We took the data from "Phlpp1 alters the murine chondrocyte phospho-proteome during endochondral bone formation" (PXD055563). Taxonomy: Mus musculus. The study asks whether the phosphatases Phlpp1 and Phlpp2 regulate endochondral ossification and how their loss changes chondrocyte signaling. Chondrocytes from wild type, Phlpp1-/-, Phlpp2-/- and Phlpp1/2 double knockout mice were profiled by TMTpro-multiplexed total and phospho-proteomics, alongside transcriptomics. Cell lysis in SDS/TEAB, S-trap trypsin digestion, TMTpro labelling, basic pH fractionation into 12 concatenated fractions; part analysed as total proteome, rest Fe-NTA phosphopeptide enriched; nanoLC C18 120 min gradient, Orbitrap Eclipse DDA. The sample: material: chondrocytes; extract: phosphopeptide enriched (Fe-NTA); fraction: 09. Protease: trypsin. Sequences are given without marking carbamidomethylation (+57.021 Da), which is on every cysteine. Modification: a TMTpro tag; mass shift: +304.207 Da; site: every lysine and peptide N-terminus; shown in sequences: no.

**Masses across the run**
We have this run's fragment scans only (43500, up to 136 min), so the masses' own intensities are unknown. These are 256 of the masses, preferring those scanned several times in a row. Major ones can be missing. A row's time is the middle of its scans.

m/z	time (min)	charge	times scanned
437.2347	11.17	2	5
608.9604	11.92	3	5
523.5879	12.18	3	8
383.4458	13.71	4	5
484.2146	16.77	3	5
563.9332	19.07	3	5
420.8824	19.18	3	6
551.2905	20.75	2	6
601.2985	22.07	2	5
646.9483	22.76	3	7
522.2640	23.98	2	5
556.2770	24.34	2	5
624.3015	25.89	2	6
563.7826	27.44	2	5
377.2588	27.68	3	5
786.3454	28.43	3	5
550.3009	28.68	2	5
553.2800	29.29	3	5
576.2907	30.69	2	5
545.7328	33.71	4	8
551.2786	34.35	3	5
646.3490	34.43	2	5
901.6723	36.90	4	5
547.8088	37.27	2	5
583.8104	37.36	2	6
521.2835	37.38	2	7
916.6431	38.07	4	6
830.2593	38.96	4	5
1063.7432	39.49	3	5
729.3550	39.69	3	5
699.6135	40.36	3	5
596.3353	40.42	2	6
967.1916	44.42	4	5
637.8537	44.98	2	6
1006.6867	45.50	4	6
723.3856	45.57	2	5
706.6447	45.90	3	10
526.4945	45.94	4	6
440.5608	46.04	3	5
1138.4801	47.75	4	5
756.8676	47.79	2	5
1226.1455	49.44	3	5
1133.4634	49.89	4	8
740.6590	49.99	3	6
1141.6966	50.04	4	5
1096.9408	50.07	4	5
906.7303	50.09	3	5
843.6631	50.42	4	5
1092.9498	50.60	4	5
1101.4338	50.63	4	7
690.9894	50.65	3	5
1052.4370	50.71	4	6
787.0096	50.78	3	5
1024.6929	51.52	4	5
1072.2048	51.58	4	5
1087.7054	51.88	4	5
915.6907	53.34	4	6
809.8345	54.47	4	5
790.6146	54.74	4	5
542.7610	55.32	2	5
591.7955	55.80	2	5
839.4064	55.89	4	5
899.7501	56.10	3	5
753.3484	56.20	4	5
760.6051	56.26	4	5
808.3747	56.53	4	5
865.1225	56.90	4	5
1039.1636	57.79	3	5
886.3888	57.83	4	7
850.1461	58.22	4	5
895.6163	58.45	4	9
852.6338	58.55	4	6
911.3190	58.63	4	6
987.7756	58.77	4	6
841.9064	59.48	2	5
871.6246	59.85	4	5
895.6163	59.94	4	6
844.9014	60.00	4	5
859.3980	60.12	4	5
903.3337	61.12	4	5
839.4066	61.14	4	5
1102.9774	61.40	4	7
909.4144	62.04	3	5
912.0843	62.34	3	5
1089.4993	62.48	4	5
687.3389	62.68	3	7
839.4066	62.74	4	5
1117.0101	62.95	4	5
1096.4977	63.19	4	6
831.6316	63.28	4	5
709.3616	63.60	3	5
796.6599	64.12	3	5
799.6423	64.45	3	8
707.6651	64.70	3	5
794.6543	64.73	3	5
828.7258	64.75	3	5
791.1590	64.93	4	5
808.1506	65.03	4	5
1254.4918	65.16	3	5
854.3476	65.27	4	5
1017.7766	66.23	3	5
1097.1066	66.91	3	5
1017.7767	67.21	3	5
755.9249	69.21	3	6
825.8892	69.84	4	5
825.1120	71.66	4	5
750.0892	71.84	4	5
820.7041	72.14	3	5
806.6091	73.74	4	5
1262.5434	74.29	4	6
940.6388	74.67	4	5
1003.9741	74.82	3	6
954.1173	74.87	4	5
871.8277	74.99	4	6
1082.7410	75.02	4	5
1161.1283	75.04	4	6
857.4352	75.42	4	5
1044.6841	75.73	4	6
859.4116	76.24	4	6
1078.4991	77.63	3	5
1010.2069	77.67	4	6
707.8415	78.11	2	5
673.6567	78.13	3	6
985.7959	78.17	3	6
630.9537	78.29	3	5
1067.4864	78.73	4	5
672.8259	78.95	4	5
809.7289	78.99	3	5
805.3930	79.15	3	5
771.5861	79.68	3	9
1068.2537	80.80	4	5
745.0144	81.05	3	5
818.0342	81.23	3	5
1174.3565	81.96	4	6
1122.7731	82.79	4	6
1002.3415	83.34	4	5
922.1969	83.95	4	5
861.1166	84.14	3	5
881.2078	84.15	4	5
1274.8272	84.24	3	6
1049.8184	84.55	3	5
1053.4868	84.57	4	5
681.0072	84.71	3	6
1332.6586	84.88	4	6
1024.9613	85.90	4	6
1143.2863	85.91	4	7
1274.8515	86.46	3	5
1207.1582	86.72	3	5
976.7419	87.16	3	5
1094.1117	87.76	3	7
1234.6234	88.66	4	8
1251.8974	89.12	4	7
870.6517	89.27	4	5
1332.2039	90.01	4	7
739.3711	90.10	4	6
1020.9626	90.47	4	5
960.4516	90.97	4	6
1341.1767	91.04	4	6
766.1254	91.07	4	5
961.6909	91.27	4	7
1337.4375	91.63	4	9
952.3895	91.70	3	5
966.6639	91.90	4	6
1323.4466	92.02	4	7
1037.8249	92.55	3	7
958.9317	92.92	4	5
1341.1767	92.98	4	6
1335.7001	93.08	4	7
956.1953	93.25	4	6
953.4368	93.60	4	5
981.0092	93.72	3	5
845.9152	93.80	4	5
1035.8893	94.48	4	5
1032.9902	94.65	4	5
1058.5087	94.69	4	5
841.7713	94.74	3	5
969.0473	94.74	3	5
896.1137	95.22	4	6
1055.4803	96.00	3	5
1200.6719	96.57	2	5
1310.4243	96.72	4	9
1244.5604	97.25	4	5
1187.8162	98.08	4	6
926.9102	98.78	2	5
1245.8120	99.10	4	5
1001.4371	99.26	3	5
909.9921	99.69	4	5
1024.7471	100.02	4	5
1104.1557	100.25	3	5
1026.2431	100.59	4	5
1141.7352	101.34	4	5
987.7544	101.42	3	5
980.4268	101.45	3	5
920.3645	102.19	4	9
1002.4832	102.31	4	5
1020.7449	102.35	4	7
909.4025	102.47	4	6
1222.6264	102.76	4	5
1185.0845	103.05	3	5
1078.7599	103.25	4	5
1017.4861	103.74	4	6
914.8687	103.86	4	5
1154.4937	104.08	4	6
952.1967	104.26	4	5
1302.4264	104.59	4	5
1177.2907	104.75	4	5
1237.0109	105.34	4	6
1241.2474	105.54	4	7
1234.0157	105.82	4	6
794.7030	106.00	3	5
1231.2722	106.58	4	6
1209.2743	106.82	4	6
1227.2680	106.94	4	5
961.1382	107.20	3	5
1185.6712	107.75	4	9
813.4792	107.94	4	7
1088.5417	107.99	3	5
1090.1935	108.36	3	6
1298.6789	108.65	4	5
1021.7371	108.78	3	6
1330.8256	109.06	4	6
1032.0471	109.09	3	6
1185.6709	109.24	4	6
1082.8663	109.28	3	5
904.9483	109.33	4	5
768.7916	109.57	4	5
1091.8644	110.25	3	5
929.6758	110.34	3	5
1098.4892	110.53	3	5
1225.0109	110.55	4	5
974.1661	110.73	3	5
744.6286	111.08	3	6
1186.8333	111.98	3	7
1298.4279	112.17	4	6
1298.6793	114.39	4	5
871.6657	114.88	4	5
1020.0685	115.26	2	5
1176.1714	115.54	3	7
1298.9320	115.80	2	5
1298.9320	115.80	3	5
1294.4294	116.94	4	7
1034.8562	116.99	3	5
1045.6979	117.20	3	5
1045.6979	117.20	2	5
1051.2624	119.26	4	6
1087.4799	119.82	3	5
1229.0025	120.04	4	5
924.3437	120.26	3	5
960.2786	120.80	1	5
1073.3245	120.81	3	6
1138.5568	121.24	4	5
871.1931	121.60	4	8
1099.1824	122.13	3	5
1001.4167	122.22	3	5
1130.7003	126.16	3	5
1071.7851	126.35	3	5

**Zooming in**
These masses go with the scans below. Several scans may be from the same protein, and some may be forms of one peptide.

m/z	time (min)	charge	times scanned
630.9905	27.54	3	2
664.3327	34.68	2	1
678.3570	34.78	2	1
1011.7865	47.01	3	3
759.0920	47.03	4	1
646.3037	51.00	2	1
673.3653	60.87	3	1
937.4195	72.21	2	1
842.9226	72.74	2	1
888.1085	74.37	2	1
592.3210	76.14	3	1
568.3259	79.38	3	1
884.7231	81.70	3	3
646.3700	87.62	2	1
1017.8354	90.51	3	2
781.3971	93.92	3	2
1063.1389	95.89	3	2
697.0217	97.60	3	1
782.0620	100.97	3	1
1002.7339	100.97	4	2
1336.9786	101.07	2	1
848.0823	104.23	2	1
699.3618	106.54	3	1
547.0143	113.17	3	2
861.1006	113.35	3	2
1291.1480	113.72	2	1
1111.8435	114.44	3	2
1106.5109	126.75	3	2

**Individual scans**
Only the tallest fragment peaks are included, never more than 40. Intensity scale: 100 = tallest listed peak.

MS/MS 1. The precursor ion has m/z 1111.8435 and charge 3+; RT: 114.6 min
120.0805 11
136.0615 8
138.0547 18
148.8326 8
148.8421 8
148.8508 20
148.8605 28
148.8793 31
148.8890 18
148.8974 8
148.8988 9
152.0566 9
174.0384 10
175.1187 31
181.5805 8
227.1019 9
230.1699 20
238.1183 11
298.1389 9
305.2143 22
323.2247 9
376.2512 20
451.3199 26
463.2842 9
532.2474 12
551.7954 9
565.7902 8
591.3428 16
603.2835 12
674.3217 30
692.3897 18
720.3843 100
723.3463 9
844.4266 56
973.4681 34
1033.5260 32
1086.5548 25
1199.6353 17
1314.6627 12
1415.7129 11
Explained peaks: y1 175.12; y4 532.25; y5 603.28; y6 674.32; y8 844.43; y9 973.47; y10 1086.55; y11 1199.64; y12 1314.66; y13 1415.71; b1 376.25; b2 463.28; b3 591.34; b4 720.38; b7-H3PO4 1033.53; a4 692.39; internal-EP 227.10; internal-PAE 298.14; imm(F) 120.08; cleaved tag 305.21
ID: ASQEPFS(ph)PAEDVM(ox)ETDLLEGLAANQDR
Match confidence: secure, 99%

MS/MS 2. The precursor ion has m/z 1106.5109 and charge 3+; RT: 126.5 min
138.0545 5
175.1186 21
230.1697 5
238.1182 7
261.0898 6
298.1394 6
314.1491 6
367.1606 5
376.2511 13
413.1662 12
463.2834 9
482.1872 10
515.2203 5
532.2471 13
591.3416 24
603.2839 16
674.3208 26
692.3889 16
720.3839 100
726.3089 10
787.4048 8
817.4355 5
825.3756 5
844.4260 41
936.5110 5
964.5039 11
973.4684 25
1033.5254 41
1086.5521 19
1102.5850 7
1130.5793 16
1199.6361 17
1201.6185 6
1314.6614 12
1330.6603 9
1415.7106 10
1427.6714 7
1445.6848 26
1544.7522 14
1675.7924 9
Relative to scan 1, this peptide measures about 16.00 Da lighter. Recurring here: scan 1's y5, y6, y8, y9, y10, y11, y12 and y13.
Explained peaks: y1 175.12; y4 532.25; y5 603.28; y6 674.32; y7 787.40; y8 844.43; y9 973.47; y10 1086.55; y11 1199.64; y12 1314.66; y13 1415.71; y14 1544.75; y15 1675.79; b1 376.25; b2 463.28; b3 591.34; b4 720.38; b5 817.44; b6 964.50; y4-NH3 515.22; b7-H3PO4 1033.53; b8-H3PO4 1130.58; b9-H3PO4 1201.62; b10-H3PO4 1330.66; b11-H3PO4 1445.68; a4 692.39; a6 936.51; internal-ME 261.09; internal-PAE 298.14; internal-PAED 413.17
ID: ASQEPFS(ph)PAEDVMETDLLEGLAANQDR
Match confidence: secure, 99%

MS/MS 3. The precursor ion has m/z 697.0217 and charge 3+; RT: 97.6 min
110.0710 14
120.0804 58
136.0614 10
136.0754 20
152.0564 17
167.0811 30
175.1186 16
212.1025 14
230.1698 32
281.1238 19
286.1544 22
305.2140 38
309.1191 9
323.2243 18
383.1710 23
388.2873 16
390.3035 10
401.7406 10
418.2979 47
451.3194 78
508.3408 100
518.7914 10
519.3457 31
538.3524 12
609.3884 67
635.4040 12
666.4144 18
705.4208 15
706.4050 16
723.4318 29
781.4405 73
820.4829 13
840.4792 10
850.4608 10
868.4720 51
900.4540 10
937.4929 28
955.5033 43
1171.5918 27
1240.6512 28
Explained peaks: y1 451.32; y2 508.34; y3 609.39; y4 723.43; y5 820.48; b1 418.30; b2 519.35; b3 666.41; b4 781.44; b5 868.47; b6 955.50; y4-H2O 705.42; y4-NH3 706.41; y5-H2O^2 401.74; y7-H3PO4^2 518.79; b5-H2O 850.46; b6-H2O 937.49; b8-H3PO4 1171.59; a1 390.30; a5 840.48; internal-PN 212.10; imm(F) 120.08; cleaved tag 305.21
ID: LTFDSSFS(ph)PNTGK
Match confidence: secure, 99%

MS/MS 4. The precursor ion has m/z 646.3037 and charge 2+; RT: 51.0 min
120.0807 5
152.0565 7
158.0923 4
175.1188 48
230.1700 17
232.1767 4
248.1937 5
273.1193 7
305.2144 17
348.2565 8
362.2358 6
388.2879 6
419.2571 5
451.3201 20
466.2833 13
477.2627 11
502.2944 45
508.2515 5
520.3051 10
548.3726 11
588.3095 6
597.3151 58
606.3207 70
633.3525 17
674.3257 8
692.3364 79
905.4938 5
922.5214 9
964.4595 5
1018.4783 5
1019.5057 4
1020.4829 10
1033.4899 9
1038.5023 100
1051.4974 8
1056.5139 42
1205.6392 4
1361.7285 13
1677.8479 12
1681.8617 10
Explained peaks: y1 175.12; y4 508.25; y6 692.34; b1 362.24; b2 419.26; y1-NH3 158.09; y2-NH3 273.12; y6-H2O 674.33; b3-H3PO4 502.29; b8-H3PO4 1019.51; precursor-H3PO4^2 597.32; imm(F) 120.08; cleaved tag 305.21
ID: GGT(ph)PSAFDR
Match confidence: secure, 98%

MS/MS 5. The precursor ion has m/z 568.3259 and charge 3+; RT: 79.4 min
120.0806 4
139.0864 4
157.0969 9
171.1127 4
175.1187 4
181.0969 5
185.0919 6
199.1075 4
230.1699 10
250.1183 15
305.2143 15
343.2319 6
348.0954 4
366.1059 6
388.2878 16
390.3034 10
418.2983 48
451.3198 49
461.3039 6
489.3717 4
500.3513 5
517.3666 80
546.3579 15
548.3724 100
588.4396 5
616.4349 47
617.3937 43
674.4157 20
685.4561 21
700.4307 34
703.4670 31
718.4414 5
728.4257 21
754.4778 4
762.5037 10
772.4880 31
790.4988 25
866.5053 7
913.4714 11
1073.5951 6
Explained peaks: y1 451.32; y2 548.37; y5 913.47; b1 418.30; b2 517.37; b3 616.43; b4 703.47; b5 790.50; y3-H3PO4 617.39; y4-H3PO4 718.44; b4-H2O 685.46; b5-H2O 772.49; a1 390.30; a2 489.37; a3 588.44; a5 762.50; internal-SP-CO 157.10; internal-PT-CO 171.11; internal-PT-H2O 181.10; internal-SP 185.09; internal-PT 199.11; internal-PTS(ph)-H2O 348.10; internal-PTS(ph) 366.11; cleaved tag 305.21
ID: LVVSSPTS(ph)PK
Match confidence: secure, 98%

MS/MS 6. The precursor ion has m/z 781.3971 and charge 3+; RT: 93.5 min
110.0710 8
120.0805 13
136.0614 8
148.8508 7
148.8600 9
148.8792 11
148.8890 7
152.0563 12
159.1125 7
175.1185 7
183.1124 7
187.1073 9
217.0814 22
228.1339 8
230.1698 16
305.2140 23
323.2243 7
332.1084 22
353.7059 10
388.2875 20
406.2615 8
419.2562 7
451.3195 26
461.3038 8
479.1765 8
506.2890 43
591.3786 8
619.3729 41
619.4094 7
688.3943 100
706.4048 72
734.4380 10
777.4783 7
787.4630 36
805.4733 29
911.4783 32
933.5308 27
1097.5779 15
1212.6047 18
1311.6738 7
Explained peaks: none made
ID: none found

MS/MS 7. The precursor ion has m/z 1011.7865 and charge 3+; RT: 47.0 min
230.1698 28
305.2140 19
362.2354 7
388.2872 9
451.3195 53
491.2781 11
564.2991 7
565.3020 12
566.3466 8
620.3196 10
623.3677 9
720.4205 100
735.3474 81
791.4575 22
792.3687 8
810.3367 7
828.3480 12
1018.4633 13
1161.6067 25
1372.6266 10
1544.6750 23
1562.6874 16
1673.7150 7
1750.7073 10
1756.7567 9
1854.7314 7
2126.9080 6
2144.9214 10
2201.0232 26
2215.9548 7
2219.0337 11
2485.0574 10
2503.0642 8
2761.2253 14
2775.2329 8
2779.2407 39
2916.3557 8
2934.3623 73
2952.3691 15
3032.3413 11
Explained peaks: y1 451.32; y2 566.35; y3 623.37; y4 720.42; y5 791.46; y9 1161.61; y17 2144.92; b1 362.24; b2 491.28; b3 620.32; b4 735.35; b5 792.37; b7 1018.46; b12 1562.69; y17-H2O 2126.91; y19-H3PO4 2201.02; b10-H2O 1372.63; b12-H2O 1544.68; b13-H2O 1673.72; b14-H2O 1854.73; b19-H3PO4 2215.95; b22-H3PO4 2485.06; cleaved tag 305.21
ID: GEEDGPEERSGDET(ph)PGSEAPGDK
Match confidence: uncertain, 60%
Lower-ranked matches: GEEDGPEERS(ph)GDETPGSEAPGDK, uncertain, 40%
The site of the modification is ambiguous.

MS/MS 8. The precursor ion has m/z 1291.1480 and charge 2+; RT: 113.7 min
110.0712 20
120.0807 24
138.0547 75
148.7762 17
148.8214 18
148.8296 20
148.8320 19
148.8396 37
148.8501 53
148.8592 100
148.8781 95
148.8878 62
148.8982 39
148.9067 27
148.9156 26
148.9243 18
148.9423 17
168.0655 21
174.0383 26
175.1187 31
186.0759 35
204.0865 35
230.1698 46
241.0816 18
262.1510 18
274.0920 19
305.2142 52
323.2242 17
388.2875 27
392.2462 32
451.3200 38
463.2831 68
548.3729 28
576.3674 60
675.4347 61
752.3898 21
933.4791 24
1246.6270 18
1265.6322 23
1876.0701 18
Explained peaks: y1 175.12; y2 262.15; y8 933.48; b1 392.25; b2 463.28; b3 576.37; b4 675.43; y11-H2O 1246.63; a3 548.37; imm(F) 120.08; cleaved tag 305.21
ID: SALVTS(ph)SSSLPSFPSTLSWSR
Match confidence: outside chance, 25%
Lower-ranked matches: SALVT(ph)SSSSLPSFPSTLSWSR, outside chance, 25%; SALVTSSSSLPS(ph)FPSTLSWSR, outside chance, 10%; SALVTSS(ph)SSLPSFPSTLSWSR, outside chance, 10%
The site of the modification is ambiguous.

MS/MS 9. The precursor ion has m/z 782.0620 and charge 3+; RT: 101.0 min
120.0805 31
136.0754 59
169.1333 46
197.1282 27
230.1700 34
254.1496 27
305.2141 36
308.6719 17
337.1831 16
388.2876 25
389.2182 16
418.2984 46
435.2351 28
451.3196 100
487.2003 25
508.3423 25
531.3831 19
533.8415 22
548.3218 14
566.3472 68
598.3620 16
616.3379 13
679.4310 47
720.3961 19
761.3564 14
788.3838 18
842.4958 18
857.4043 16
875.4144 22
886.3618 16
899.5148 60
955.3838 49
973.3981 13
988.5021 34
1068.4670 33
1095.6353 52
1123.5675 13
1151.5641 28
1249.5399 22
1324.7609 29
Explained peaks: y1 451.32; y2 566.35; y3 679.43; y4 842.50; y5 899.51; y7 1095.64; y7^2 548.32; b6 886.36; b7 973.40; b9 1249.54; b4-H3PO4 616.34; b6-H3PO4 788.38; b7-H3PO4 875.41; b7-H2O 955.38; b8-H3PO4 988.50; b8-H2O 1068.47; b9-H3PO4 1151.56; internal-PV-CO 169.13; internal-PV 197.13; internal-PVG 254.15; imm(Y) 136.08; cleaved tag 305.21
ID: GS(ph)GQGDSLYPVGYLDK
Match confidence: secure, 99%

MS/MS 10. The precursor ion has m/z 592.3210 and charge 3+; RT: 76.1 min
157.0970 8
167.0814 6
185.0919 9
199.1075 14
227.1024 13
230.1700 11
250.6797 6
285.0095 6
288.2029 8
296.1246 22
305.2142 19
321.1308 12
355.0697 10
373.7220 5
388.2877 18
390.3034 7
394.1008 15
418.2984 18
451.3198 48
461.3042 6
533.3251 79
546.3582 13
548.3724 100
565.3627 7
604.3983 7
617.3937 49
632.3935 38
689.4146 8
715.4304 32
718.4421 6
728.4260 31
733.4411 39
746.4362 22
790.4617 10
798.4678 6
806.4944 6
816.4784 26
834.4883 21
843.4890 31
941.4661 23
Explained peaks: y1 451.32; y2 548.37; y5 941.47; b1 418.30; b2 533.33; b3 632.39; b4 733.44; b5 834.49; y3-H3PO4 617.39; y4-H3PO4 746.44; y4-H3PO4^2 373.72; y5-H3PO4 843.49; b4-H2O 715.43; b5-H2O 816.48; a1 390.30; a3 604.40; a5 806.49; internal-TP 199.11; internal-PE 227.10; internal-PES(ph) 394.10; cleaved tag 305.21
ID: LDVTTPES(ph)PK
Match confidence: secure, 99%

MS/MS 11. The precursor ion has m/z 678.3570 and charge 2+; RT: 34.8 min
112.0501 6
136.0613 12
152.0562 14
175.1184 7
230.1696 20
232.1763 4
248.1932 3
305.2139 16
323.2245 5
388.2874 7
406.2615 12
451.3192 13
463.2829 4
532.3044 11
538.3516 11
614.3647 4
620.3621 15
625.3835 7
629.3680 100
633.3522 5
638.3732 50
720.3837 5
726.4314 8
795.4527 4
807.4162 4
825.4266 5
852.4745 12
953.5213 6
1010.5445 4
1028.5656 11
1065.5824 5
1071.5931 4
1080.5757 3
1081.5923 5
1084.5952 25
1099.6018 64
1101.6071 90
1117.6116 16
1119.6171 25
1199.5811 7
Explained peaks: y1 451.32; y2 538.35; y3 625.38; y4 726.43; b1 406.26; b2 463.28; y5-H3PO4 795.45; y6-H3PO4 852.47; b3-H3PO4 532.30; b4-H3PO4 633.35; b5-H3PO4 720.38; b6-H3PO4 807.42; precursor-H3PO4^2 629.37; cleaved tag 305.21
ID: TGS(ph)TSSK
Match confidence: probable, 95%

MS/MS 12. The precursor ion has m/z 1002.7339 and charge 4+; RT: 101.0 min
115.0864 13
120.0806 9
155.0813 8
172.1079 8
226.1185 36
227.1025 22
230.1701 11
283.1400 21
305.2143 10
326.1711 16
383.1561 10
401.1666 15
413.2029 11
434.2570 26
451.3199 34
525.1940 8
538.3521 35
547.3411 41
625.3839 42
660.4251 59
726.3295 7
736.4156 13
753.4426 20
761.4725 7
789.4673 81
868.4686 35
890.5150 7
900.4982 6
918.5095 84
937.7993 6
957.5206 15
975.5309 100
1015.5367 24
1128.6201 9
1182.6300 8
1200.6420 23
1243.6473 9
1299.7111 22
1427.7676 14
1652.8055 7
Explained peaks: y1 451.32; y2 538.35; y3 625.38; y4 753.44; y5 868.47; y6 1015.54; y7 1128.62; y8 1243.65; b1 434.26; b2 547.34; b3 660.43; b4 789.47; b5 918.51; b6 975.53; b8 1200.64; b9 1299.71; b10 1427.77; y4-NH3 736.42; b5-H2O 900.50; b6-H2O 957.52; b8-H2O 1182.63; a4 761.47; a5 890.52; internal-GP 155.08; internal-PQ 226.12; internal-EP 227.10; internal-GPQ 283.14; internal-PEV 326.17; internal-PEVS 413.20; imm(F) 120.08; cleaved tag 305.21
ID: ELLEEGPQVQPSS(ph)EPEVSSTQEDLFDQSSK
Match confidence: outside chance, 25%
Lower-ranked matches: ELLEEGPQVQPSSEPEVS(ph)STQEDLFDQSSK, outside chance, 20%; ELLEEGPQVQPS(ph)SEPEVSSTQEDLFDQSSK, outside chance, 20%; ELLEEGPQVQPSSEPEVSS(ph)TQEDLFDQSSK, outside chance, 20%
The site of the modification is ambiguous.

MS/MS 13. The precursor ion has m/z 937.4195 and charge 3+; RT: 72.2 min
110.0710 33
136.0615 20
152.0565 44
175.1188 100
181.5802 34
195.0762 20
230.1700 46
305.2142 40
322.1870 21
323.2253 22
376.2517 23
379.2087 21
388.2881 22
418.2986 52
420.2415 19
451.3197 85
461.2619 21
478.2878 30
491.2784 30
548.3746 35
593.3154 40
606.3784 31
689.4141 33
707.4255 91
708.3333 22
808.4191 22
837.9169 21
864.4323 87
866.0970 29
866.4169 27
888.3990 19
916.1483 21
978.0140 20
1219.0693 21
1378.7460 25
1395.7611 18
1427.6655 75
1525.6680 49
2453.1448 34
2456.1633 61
Explained peaks: y1 175.12; y3 478.29; y4 593.32; y7 864.43; b1 418.30; b3 606.38; b4 707.43; y3-NH3 461.26; y12-H3PO4 1427.67; b4-H2O 689.41; imm(H) 110.07; cleaved tag 305.21
ID: LSTTPS(ph)PTN(deam)S(ph)LHEDGVDDFRR with an M+1 precursor
Match confidence: probable, 90%

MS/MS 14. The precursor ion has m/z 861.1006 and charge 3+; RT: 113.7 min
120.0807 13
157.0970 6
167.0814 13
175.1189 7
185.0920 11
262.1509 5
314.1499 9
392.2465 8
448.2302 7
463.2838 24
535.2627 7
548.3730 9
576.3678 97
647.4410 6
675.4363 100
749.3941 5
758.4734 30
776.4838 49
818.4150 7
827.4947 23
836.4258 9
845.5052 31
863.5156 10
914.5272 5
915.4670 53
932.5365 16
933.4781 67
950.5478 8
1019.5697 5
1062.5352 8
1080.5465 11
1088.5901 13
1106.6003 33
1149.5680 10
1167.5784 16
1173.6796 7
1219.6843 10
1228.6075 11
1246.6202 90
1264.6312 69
Explained peaks: y1 175.12; y2 262.15; y3 448.23; y4 535.26; y6 749.39; y7 836.43; y8 933.48; y9 1080.55; y10 1167.58; y11 1264.63; b1 392.25; b2 463.28; b3 576.37; b4 675.44; b5 776.48; b6 863.52; b7 950.55; y7-H2O 818.42; y8-H2O 915.47; y9-H2O 1062.54; y10-H2O 1149.57; y11-H2O 1246.62; b5-H2O 758.47; b6-H2O 845.51; b7-H2O 932.54; b8-H2O 1019.57; b9-H3PO4 1106.60; b10-H3PO4 1219.68; a3 548.37; a4 647.44; internal-PS-CO 157.10; internal-PS-H2O 167.08; internal-PS 185.09; imm(F) 120.08
ID: SALVTSSSS(ph)LPSFPSTLSWSR
Match confidence: uncertain, 55%
Lower-ranked matches: SALVTSSS(ph)SLPSFPSTLSWSR, outside chance, 35%
The site of the modification is ambiguous.

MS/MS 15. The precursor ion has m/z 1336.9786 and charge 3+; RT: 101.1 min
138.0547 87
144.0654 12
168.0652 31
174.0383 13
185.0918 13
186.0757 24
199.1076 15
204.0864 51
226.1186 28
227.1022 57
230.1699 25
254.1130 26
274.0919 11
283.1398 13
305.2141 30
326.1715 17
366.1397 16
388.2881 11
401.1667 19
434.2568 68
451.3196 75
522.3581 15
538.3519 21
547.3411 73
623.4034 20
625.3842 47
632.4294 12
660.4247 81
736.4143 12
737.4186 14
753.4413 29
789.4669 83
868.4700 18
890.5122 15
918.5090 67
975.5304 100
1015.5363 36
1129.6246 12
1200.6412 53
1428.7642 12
Explained peaks: y1 451.32; y2 538.35; y3 625.38; y4 753.44; y5 868.47; y6 1015.54; b1 434.26; b2 547.34; b3 660.42; b4 789.47; b5 918.51; b6 975.53; b8 1200.64; y4-NH3 736.41; a3 632.43; a5 890.51; internal-EP-CO 199.11; internal-PQ 226.12; internal-EP 227.10; internal-GPQ 283.14; internal-PEV 326.17; cleaved tag 305.21; y4-NH3 iso1 737.42
ID: ELLEEGPQVQPS(ph)SEPEVSSTQEDLFDQSSK with an M+1 precursor
Match confidence: outside chance, 20%
Lower-ranked matches: ELLEEGPQVQPSS(ph)EPEVSSTQEDLFDQSSK with an M+1 precursor, outside chance, 20%; ELLEEGPQVQPSSEPEVS(ph)STQEDLFDQSSK with an M+1 precursor, outside chance, 20%; ELLEEGPQVQPSSEPEVSS(ph)TQEDLFDQSSK with an M+1 precursor, outside chance, 20%
The site of the modification is ambiguous.

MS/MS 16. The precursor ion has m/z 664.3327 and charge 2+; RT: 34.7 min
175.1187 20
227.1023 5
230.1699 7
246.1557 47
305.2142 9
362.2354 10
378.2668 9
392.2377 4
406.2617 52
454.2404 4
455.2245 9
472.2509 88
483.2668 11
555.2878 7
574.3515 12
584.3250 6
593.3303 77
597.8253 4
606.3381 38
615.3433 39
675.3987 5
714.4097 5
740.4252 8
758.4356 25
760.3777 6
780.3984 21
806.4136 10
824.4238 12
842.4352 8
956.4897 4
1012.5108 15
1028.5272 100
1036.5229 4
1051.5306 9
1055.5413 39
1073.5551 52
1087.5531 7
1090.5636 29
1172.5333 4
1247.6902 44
Explained peaks: y1 175.12; y2 246.16; y4 472.25; b1 406.26; b3 574.35; b4 675.40; y4-H2O 454.24; y4-NH3 455.22; y5-H3PO4 555.29; y8-H3PO4 824.42; b5-H3PO4 758.44; a1 378.27; precursor-H3PO4^2 615.34; cleaved tag 305.21
ID: TPATT(ph)PEAR
Match confidence: secure, 99%

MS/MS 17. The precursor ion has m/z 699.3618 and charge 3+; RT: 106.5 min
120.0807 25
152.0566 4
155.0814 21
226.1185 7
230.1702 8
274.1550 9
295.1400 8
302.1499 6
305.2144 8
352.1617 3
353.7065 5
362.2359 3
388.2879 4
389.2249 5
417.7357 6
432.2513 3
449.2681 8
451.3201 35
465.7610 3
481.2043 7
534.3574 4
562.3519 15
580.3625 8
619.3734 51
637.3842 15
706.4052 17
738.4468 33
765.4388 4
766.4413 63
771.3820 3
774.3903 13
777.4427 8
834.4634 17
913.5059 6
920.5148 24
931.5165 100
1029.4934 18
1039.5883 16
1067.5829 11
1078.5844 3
Explained peaks: y1 451.32; y2 580.36; y3 637.38; y7 1029.49; b1 362.24; b2 449.27; b3 562.35; b4 619.37; b5 766.44; b7 920.51; b8 1067.58; y4-H3PO4 706.41; y4-H3PO4^2 353.71; y5-H3PO4 777.44; y5-H3PO4^2 389.22; y6-H3PO4 834.46; y6-H3PO4^2 417.74; y7-H3PO4 931.52; y8-H3PO4 1078.58; a3 534.36; a5 738.45; a8 1039.59; internal-PG 155.08; internal-PGA 226.12; internal-GFP 302.15; imm(F) 120.08; cleaved tag 305.21
ID: GSLGFPGFPGAS(ph)GEK
Match confidence: secure, 99%

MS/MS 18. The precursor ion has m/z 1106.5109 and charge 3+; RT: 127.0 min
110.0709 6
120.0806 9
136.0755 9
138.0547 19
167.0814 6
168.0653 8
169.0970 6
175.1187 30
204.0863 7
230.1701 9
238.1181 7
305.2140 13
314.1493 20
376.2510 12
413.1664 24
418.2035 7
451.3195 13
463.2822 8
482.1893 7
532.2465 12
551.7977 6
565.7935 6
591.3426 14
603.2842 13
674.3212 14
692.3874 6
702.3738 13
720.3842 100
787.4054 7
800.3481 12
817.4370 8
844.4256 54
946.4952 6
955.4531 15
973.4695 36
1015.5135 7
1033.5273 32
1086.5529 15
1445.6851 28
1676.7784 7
Same precursor as scan 2 and at about the same time. Recurring here: scan 2's y1, y4, y5, y6, y7, y8, y9 and y10.
Explained peaks: y1 175.12; y3 418.20; y4 532.25; y5 603.28; y6 674.32; y7 787.41; y8 844.43; y9 973.47; y10 1086.55; b1 376.25; b2 463.28; b3 591.34; b4 720.38; b5 817.44; y9-H2O 955.45; b4-H2O 702.37; b6-H2O 946.50; b7-H3PO4 1033.53; b11-H3PO4 1445.69; a4 692.39; internal-PA 169.10; internal-PAED 413.17; imm(F) 120.08; cleaved tag 305.21
ID: ASQEPFS(ph)PAEDVMETDLLEGLAANQDR
Match confidence: secure, 99%

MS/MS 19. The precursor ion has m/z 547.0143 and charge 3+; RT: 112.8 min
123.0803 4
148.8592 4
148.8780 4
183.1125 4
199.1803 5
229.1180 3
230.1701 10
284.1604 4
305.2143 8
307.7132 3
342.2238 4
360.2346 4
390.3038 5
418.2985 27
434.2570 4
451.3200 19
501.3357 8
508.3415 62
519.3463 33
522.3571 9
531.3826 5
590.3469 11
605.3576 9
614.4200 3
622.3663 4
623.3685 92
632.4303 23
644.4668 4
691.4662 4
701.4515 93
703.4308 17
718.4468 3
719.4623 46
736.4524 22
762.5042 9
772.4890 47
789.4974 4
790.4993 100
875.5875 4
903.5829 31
Explained peaks: y1 451.32; y2 508.34; y3 623.37; y4 736.45; b1 418.30; b2 519.35; b3 632.43; b4 719.46; b5 790.50; b6 903.58; y3-H2O 605.36; y4-H2O 718.45; b2-H2O 501.34; b3-H2O 614.42; b4-H2O 701.45; b5-H2O 772.49; a1 390.30; a4 691.47; a5 762.50; a6 875.59; internal-LD 229.12; cleaved tag 305.21
ID: LTLSALLDGK
Match confidence: uncertain, 50%
Lower-ranked matches: LTLSALIDGK, uncertain, 50%
These differ only by I and L, which have the same mass.

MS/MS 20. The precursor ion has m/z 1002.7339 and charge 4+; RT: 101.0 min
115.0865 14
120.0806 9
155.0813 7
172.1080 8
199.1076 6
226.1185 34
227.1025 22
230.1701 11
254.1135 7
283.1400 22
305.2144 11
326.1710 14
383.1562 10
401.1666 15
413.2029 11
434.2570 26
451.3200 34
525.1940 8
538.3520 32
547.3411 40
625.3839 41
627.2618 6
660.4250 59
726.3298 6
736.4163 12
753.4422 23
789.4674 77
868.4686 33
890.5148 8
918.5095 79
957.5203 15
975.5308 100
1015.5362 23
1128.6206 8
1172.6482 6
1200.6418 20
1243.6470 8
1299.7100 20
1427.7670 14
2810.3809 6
Explained peaks: y1 451.32; y2 538.35; y3 625.38; y4 753.44; y5 868.47; y6 1015.54; y7 1128.62; y8 1243.65; b1 434.26; b2 547.34; b3 660.43; b4 789.47; b5 918.51; b6 975.53; b8 1200.64; b9 1299.71; b10 1427.77; y4-NH3 736.42; b6-H2O 957.52; a5 890.51; a8 1172.65; internal-GP 155.08; internal-EP-CO 199.11; internal-PQ 226.12; internal-EP 227.10; internal-GPQ 283.14; internal-PEV 326.17; internal-PEVS 413.20; imm(F) 120.08; cleaved tag 305.21
ID: ELLEEGPQVQPSS(ph)EPEVSSTQEDLFDQSSK
Match confidence: outside chance, 25%
Lower-ranked matches: ELLEEGPQVQPSSEPEVS(ph)STQEDLFDQSSK, outside chance, 20%; ELLEEGPQVQPS(ph)SEPEVSSTQEDLFDQSSK, outside chance, 20%; ELLEEGPQVQPSSEPEVSS(ph)TQEDLFDQSSK, outside chance, 20%
The site of the modification is ambiguous.

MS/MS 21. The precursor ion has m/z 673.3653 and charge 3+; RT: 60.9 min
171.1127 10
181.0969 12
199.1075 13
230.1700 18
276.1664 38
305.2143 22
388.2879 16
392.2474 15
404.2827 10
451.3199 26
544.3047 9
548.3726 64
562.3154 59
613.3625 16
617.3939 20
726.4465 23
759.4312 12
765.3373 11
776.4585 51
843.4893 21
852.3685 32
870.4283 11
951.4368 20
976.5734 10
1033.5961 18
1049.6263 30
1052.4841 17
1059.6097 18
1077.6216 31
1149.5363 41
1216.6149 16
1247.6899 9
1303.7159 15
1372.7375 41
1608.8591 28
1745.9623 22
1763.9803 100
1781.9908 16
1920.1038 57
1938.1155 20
Against scan 10, the neutral mass is about 243.13 Da heavier. Recurring here: scan 10's y1 and y2. Moved by the same mass: that scan's b2 to 776.46 (b4 here), b4 to 976.57 (b6 here), b5 to 1077.62 (b7 here).
Explained peaks: y1 451.32; y2 548.37; b1 392.25; b4 776.46; b6 976.57; b7 1077.62; b9 1303.72; y3-H3PO4 617.39; y5-H3PO4 843.49; b4-NH3 759.43; b7-H2O 1059.61; b10-H3PO4 1372.74; a7 1049.63; cleaved tag 305.21
ID: SRLDVTTPES(ph)PK
Match confidence: secure, 99%

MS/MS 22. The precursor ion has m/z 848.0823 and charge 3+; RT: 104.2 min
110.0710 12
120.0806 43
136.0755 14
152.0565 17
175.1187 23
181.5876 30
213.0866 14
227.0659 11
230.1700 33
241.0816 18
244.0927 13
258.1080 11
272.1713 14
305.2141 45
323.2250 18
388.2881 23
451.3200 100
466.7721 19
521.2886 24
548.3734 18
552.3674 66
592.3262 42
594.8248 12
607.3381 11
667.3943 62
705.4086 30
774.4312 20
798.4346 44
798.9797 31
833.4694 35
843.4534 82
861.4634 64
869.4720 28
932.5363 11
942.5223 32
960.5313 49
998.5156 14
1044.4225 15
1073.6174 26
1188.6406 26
Explained peaks: y1 451.32; y2 552.37; y3 667.39; y4 798.43; y5 869.47; y6 998.52; b2 521.29; b3 592.33; b4 705.41; b5-H3PO4 774.43; b6-H3PO4 861.46; b7-H3PO4 960.53; b8-H3PO4 1073.62; b9-H3PO4 1188.64; internal-DQ 244.09; internal-QE 258.11; cleaved tag 305.21
ID: SEALS(ph)SVLDQEEAMDTK with an M+1 precursor
Match confidence: favoured, 70%
Lower-ranked matches: SEALSS(ph)VLDQEEAMDTK with an M+1 precursor, outside chance, 30%
The site of the modification is ambiguous.

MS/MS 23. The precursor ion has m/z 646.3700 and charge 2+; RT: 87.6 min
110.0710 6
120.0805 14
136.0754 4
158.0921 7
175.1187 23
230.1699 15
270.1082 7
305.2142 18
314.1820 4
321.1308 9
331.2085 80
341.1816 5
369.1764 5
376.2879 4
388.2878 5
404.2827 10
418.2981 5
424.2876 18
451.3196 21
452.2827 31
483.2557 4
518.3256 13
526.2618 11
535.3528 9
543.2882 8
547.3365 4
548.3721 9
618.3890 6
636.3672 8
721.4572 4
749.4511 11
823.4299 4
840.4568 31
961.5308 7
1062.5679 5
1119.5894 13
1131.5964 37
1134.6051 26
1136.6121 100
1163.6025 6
Explained peaks: y1 175.12; y3 331.21; y5 543.29; y8 840.46; b1 452.28; b3 636.37; b4 749.45; b6 961.53; y1-NH3 158.09; y3-NH3 314.18; y5-NH3 526.26; y8-NH3 823.43; a1 424.29; a4 721.46; internal-PDG 270.11; internal-PDGV 369.18; imm(F) 120.08; cleaved tag 305.21
ID: FPSLPDGVR
Match confidence: secure, 99%

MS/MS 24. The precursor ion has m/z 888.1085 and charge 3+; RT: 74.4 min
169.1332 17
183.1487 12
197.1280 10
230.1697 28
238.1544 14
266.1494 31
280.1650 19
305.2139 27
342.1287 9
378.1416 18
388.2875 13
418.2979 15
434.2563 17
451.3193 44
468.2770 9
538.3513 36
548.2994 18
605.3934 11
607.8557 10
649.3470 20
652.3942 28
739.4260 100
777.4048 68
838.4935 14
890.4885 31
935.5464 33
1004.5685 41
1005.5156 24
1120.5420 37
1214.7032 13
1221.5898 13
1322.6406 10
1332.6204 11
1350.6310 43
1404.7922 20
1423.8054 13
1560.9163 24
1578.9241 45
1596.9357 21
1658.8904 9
Explained peaks: y1 451.32; y2 538.35; y3 652.39; y4 739.43; y5 838.49; y6 935.55; y6^2 468.28; b1 434.26; b2 548.30; b3 649.35; b4 777.40; b5 890.49; b6 1005.52; b7 1120.54; b8 1221.59; b9 1350.63; y7-H3PO4 1004.57; y9-H3PO4 1214.70; y9-H3PO4^2 607.86; b9-H2O 1332.62; a9 1322.64; internal-PV-CO 169.13; internal-PV 197.13; internal-PLS(ph) 378.14; cleaved tag 305.21
ID: ENTQIDDTEPLS(ph)PVSNSK
Match confidence: secure, 99%

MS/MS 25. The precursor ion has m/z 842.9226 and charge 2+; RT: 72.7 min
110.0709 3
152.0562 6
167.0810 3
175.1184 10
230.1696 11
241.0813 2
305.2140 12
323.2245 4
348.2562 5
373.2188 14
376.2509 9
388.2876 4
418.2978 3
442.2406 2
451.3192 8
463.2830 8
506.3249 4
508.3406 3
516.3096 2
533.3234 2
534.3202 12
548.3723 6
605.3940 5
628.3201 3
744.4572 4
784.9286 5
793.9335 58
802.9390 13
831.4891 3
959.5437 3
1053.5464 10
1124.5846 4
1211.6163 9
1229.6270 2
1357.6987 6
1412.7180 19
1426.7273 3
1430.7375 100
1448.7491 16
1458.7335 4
Explained peaks: y1 175.12; y3 373.22; b1 376.25; b2 463.28; b3 534.32; b5 744.46; b6 831.49; b7 959.54; y4-H3PO4 442.24; y5-H3PO4 628.32; y9-H3PO4 1053.55; y10-H3PO4 1124.58; y11-H3PO4 1211.62; b3-H2O 516.31; a1 348.26; a3 506.32; precursor-H3PO4^2 793.93; cleaved tag 305.21
ID: ASAPISQWS(ph)PTR
Match confidence: secure, 99%

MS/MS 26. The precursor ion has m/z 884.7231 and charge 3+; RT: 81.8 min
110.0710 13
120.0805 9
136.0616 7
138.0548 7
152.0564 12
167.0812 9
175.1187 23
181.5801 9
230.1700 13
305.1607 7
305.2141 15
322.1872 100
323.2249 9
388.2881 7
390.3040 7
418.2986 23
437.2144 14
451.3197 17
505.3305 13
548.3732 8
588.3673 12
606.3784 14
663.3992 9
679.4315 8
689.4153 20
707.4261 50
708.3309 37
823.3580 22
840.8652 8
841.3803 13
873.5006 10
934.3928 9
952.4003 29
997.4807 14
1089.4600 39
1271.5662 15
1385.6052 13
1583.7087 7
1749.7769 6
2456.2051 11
Explained peaks: y1 175.12; y2 322.19; y3 437.21; y6 708.33; y7 823.36; y8 952.40; y9 1089.46; b1 418.30; b2 505.33; b3 606.38; b4 707.43; y2-NH3 305.16; y8-H2O 934.39; y11-H3PO4 1271.57; y12-H3PO4 1385.61; y14-H3PO4 1583.71; b3-H2O 588.37; b4-H2O 689.42; b6-H3PO4 873.50; a1 390.30; a4 679.43; imm(H) 110.07; imm(F) 120.08; cleaved tag 305.21
ID: LSTTPS(ph)PTNS(ph)LHEDGVDDFR
Match confidence: secure, 98%

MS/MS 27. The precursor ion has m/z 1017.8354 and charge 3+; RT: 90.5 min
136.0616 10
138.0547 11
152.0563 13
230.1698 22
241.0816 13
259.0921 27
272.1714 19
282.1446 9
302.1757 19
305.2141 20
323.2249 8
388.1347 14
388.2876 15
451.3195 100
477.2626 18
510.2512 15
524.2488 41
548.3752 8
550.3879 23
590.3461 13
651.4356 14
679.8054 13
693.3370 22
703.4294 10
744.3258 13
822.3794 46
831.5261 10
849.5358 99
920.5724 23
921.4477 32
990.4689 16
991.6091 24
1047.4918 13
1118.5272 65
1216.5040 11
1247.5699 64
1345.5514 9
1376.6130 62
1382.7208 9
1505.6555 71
Explained peaks: y1 451.32; y2 550.39; y3 651.44; y5 849.54; y6 920.57; y7 991.61; b2 477.26; b4 693.34; b5 822.38; b6 921.45; b9 1216.50; b10 1345.55; y5-H2O 831.53; b7-H3PO4 990.47; b8-H3PO4 1047.49; b9-H3PO4 1118.53; b10-H3PO4 1247.57; b11-H3PO4 1376.61; b12-H3PO4 1505.66; internal-EE-H2O 241.08; internal-EE 259.09; internal-EEE 388.13; cleaved tag 305.21
ID: GDSEEVS(ph)GAEEEVATSVAAPTTVK
Match confidence: secure, 99%

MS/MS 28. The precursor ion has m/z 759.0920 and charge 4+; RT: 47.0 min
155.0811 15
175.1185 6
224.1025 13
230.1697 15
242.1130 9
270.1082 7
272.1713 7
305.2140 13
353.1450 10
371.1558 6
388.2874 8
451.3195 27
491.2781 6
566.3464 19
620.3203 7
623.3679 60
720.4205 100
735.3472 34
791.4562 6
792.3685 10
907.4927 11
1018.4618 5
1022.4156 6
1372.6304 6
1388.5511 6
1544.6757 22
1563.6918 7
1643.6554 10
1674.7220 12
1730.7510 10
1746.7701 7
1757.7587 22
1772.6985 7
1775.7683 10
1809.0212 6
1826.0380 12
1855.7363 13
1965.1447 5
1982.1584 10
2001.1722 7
Explained peaks: y1 451.32; y2 566.35; y3 623.37; y4 720.42; y5 791.46; y14 1730.75; b2 491.28; b3 620.32; b4 735.35; b5 792.37; b7 1018.46; b10-H3PO4 1372.63; b12-H3PO4 1544.68; internal-GP 155.08; internal-PGS-H2O 224.10; internal-PGS 242.11; internal-DGP 270.11; internal-PGSE 371.16; cleaved tag 305.21
ID: GEEDGPEERS(ph)GDETPGSEAPGDK
Match confidence: favoured, 65%
Lower-ranked matches: GEEDGPEERSGDET(ph)PGSEAPGDK, outside chance, 25%; GEEDGPEERSGDETPGS(ph)EAPGDK, outside chance, 10%
The site of the modification is ambiguous.

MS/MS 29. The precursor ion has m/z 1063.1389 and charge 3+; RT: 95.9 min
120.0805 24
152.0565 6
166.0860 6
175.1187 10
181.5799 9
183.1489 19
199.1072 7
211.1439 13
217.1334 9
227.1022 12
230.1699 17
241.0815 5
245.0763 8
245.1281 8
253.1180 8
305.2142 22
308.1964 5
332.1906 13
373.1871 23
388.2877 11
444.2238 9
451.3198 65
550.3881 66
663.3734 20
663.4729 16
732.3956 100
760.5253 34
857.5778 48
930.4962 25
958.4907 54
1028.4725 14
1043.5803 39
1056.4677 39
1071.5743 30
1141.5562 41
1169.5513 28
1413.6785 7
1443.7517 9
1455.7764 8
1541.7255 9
Explained peaks: y1 166.09; y2 253.12; b3 663.37; b3^2 332.19; b6 1056.47; b7 1169.55; b9 1413.68; b10 1541.73; b4-H3PO4 732.40; b6-H3PO4 958.49; b7-H3PO4 1071.57; b10-H3PO4 1443.75; a6 1028.47; a7 1141.56; internal-PFQ 373.19; internal-PFQA 444.22; imm(F) 120.08; cleaved tag 305.21
ID: RSDS(ph)PEIPFQAATGSSDGLDSSSSGNSF
Match confidence: probable, 90%

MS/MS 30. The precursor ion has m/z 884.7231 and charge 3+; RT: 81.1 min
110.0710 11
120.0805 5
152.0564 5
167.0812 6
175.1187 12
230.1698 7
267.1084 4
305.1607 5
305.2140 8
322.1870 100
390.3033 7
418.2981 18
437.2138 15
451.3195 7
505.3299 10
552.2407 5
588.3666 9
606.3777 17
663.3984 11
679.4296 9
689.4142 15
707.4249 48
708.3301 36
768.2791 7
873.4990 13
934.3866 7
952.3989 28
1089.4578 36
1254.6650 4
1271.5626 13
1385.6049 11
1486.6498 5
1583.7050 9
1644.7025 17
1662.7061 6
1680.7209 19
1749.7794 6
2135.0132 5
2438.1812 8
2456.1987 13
The same precursor as scan 26. The peaks in common include scan 26's b3, b4, y1, y2, y3, y6, y8 and y9.
Explained peaks: y1 175.12; y2 322.19; y3 437.21; y4 552.24; y6 708.33; y8 952.40; y9 1089.46; b1 418.30; b2 505.33; b3 606.38; b4 707.42; y2-NH3 305.16; y8-H2O 934.39; y11-H3PO4 1271.56; y12-H3PO4 1385.60; y13-H3PO4 1486.65; y14-H3PO4 1583.71; b3-H2O 588.37; b4-H2O 689.41; b6-H3PO4 873.50; a1 390.30; a4 679.43; internal-HE 267.11; imm(H) 110.07; imm(F) 120.08; cleaved tag 305.21
ID: LSTTPS(ph)PTNS(ph)LHEDGVDDFR
Match confidence: secure, 98%

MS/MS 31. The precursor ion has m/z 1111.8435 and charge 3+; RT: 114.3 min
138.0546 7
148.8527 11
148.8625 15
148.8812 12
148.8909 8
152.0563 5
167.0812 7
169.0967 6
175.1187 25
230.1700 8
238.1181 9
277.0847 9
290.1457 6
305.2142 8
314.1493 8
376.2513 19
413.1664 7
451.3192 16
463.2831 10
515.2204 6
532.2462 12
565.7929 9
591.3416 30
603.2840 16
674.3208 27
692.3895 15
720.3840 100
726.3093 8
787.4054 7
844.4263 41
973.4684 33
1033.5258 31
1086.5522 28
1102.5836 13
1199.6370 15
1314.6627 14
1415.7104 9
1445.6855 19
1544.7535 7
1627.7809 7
The same precursor as scan 1 and at about the same time. Recurring here: scan 1's y5, y6, y8, y9, y10, y11, y12 and y13.
Explained peaks: y1 175.12; y2 290.15; y4 532.25; y5 603.28; y6 674.32; y7 787.41; y8 844.43; y9 973.47; y10 1086.55; y11 1199.64; y12 1314.66; y13 1415.71; y14 1544.75; b1 376.25; b2 463.28; b3 591.34; b4 720.38; y4-NH3 515.22; y15-CH4SO 1627.78; b7-H3PO4 1033.53; b11-H3PO4 1445.69; a4 692.39; internal-PA 169.10; internal-M(ox)E 277.08; internal-PAED 413.17; cleaved tag 305.21
ID: ASQEPFS(ph)PAEDVM(ox)ETDLLEGLAANQDR
Match confidence: secure, 99%

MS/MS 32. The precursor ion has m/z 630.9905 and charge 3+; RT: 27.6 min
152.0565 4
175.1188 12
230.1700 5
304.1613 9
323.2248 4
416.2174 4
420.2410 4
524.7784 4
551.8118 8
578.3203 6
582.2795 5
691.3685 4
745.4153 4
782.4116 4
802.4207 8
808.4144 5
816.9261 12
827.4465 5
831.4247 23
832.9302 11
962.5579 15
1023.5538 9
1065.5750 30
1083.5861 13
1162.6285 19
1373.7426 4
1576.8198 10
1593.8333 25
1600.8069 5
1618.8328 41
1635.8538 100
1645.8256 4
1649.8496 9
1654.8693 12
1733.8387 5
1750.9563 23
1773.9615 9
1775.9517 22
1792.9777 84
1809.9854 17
Explained peaks: y1 175.12; y2 304.16; y5 962.56; b1 420.24; b3 691.37; y7-H3PO4^2 551.81; y9-H3PO4 1373.74; b5-H3PO4 831.42; b5-H3PO4^2 416.22; b8-H3PO4^2 745.42
ID: DRDAS(ph)PKEER
Match confidence: probable, 90%

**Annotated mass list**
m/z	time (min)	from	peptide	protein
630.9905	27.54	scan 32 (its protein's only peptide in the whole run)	DRDAS(ph)PKEER	Ddx23 (rests on one peptide)
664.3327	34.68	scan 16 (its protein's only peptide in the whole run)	TPATT(ph)PEAR	Thoc2 (rests on one peptide)
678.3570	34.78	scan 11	TGS(ph)TSSK	Ubr4 (or a close relative)
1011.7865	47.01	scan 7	GEEDGPEERSGDET(ph)PGSEAPGDK (site uncertain)	Hnrnpul2
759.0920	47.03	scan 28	GEEDGPEERS(ph)GDETPGSEAPGDK (site uncertain)	Hnrnpul2
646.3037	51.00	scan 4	GGT(ph)PSAFDR	Pfkl (or a close relative)
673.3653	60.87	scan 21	SRLDVTTPES(ph)PK	Spire1
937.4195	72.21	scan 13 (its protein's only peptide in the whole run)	LSTTPS(ph)PTN(deam)S(ph)LHEDGVDDFRR with an M+1 precursor	Tox4 (rests on one peptide)
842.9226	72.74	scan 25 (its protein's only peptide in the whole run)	ASAPISQWS(ph)PTR	Myct1 (rests on one peptide)
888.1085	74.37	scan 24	ENTQIDDTEPLS(ph)PVSNSK	Tp53bp1
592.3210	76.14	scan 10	LDVTTPES(ph)PK	Spire1
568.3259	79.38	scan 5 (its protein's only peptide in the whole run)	LVVSSPTS(ph)PK	Plekhm1 (rests on one peptide)
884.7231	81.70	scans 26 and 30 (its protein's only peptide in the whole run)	LSTTPS(ph)PTNS(ph)LHEDGVDDFR	Tox4 (rests on one peptide)
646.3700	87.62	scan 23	FPSLPDGVR	Col11a2
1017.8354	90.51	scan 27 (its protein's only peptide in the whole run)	GDSEEVS(ph)GAEEEVATSVAAPTTVK	Sall2 (rests on one peptide)
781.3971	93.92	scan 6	unassigned	-
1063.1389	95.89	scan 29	RSDS(ph)PEIPFQAATGSSDGLDSSSSGNSF	Tp53bp1
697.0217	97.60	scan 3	LTFDSSFS(ph)PNTGK	Vdac1
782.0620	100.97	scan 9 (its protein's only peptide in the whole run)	GS(ph)GQGDSLYPVGYLDK	Emc4 (rests on one peptide)
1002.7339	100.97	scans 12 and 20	ELLEEGPQVQPSS(ph)EPEVSSTQEDLFDQSSK (site uncertain)	Tp53bp1
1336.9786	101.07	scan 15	ELLEEGPQVQPS(ph)SEPEVSSTQEDLFDQSSK with an M+1 precursor (only a guess)	Tp53bp1, if the peptide is right
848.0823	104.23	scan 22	SEALS(ph)SVLDQEEAMDTK with an M+1 precursor (site uncertain)	Tp53bp1
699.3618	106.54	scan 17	GSLGFPGFPGAS(ph)GEK	Col11a2
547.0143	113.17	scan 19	LTLSALLDGK (I or L uncertain)	Vdac1 (or a close relative)
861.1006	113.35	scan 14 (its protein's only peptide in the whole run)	SALVTSSSS(ph)LPSFPSTLSWSR (site uncertain)	Git2 (rests on one peptide)
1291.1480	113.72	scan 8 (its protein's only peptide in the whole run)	SALVTS(ph)SSSLPSFPSTLSWSR (only a guess)	Git2, if the peptide is right (rests on one peptide)
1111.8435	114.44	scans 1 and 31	ASQEPFS(ph)PAEDVM(ox)ETDLLEGLAANQDR	Tp53bp1
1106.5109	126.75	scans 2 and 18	ASQEPFS(ph)PAEDVMETDLLEGLAANQDR	Tp53bp1

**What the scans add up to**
- Scans 1, 2, 12, 18, 20, 22, 24, 29 and 31: 5 peptides of TP53-binding protein 1 (Tp53bp1, P70399). These scans cover residues 286-315, 541-558, 627-643, 1109-1135 and 1456-1483 of its 1969 residues. Scan 15 may belong here too.
- Scans 3 and 19: 2 peptides of Non-selective voltage-gated ion channel VDAC1 (Vdac1, Q60932). These scans cover residues 110-122 and 270-279 of its 296 residues. 1 of the peptides could also come from a close relative.
- Scans 10 and 21: 2 peptides of Protein spire homolog 1 (Spire1, D3YTL8). These scans cover residues 236-247 of its 643 residues.
- Scans 13, 26 and 30: 2 peptides of TOX high mobility group box family member 4 (Tox4, Q8BU11). These scans cover residues 173-193 of its 619 residues.
- Scans 17 and 23: 2 peptides of Collagen alpha-2(XI) chain (Col11a2, Q64739). These scans cover residues 40-48 and 811-825 of its 1736 residues.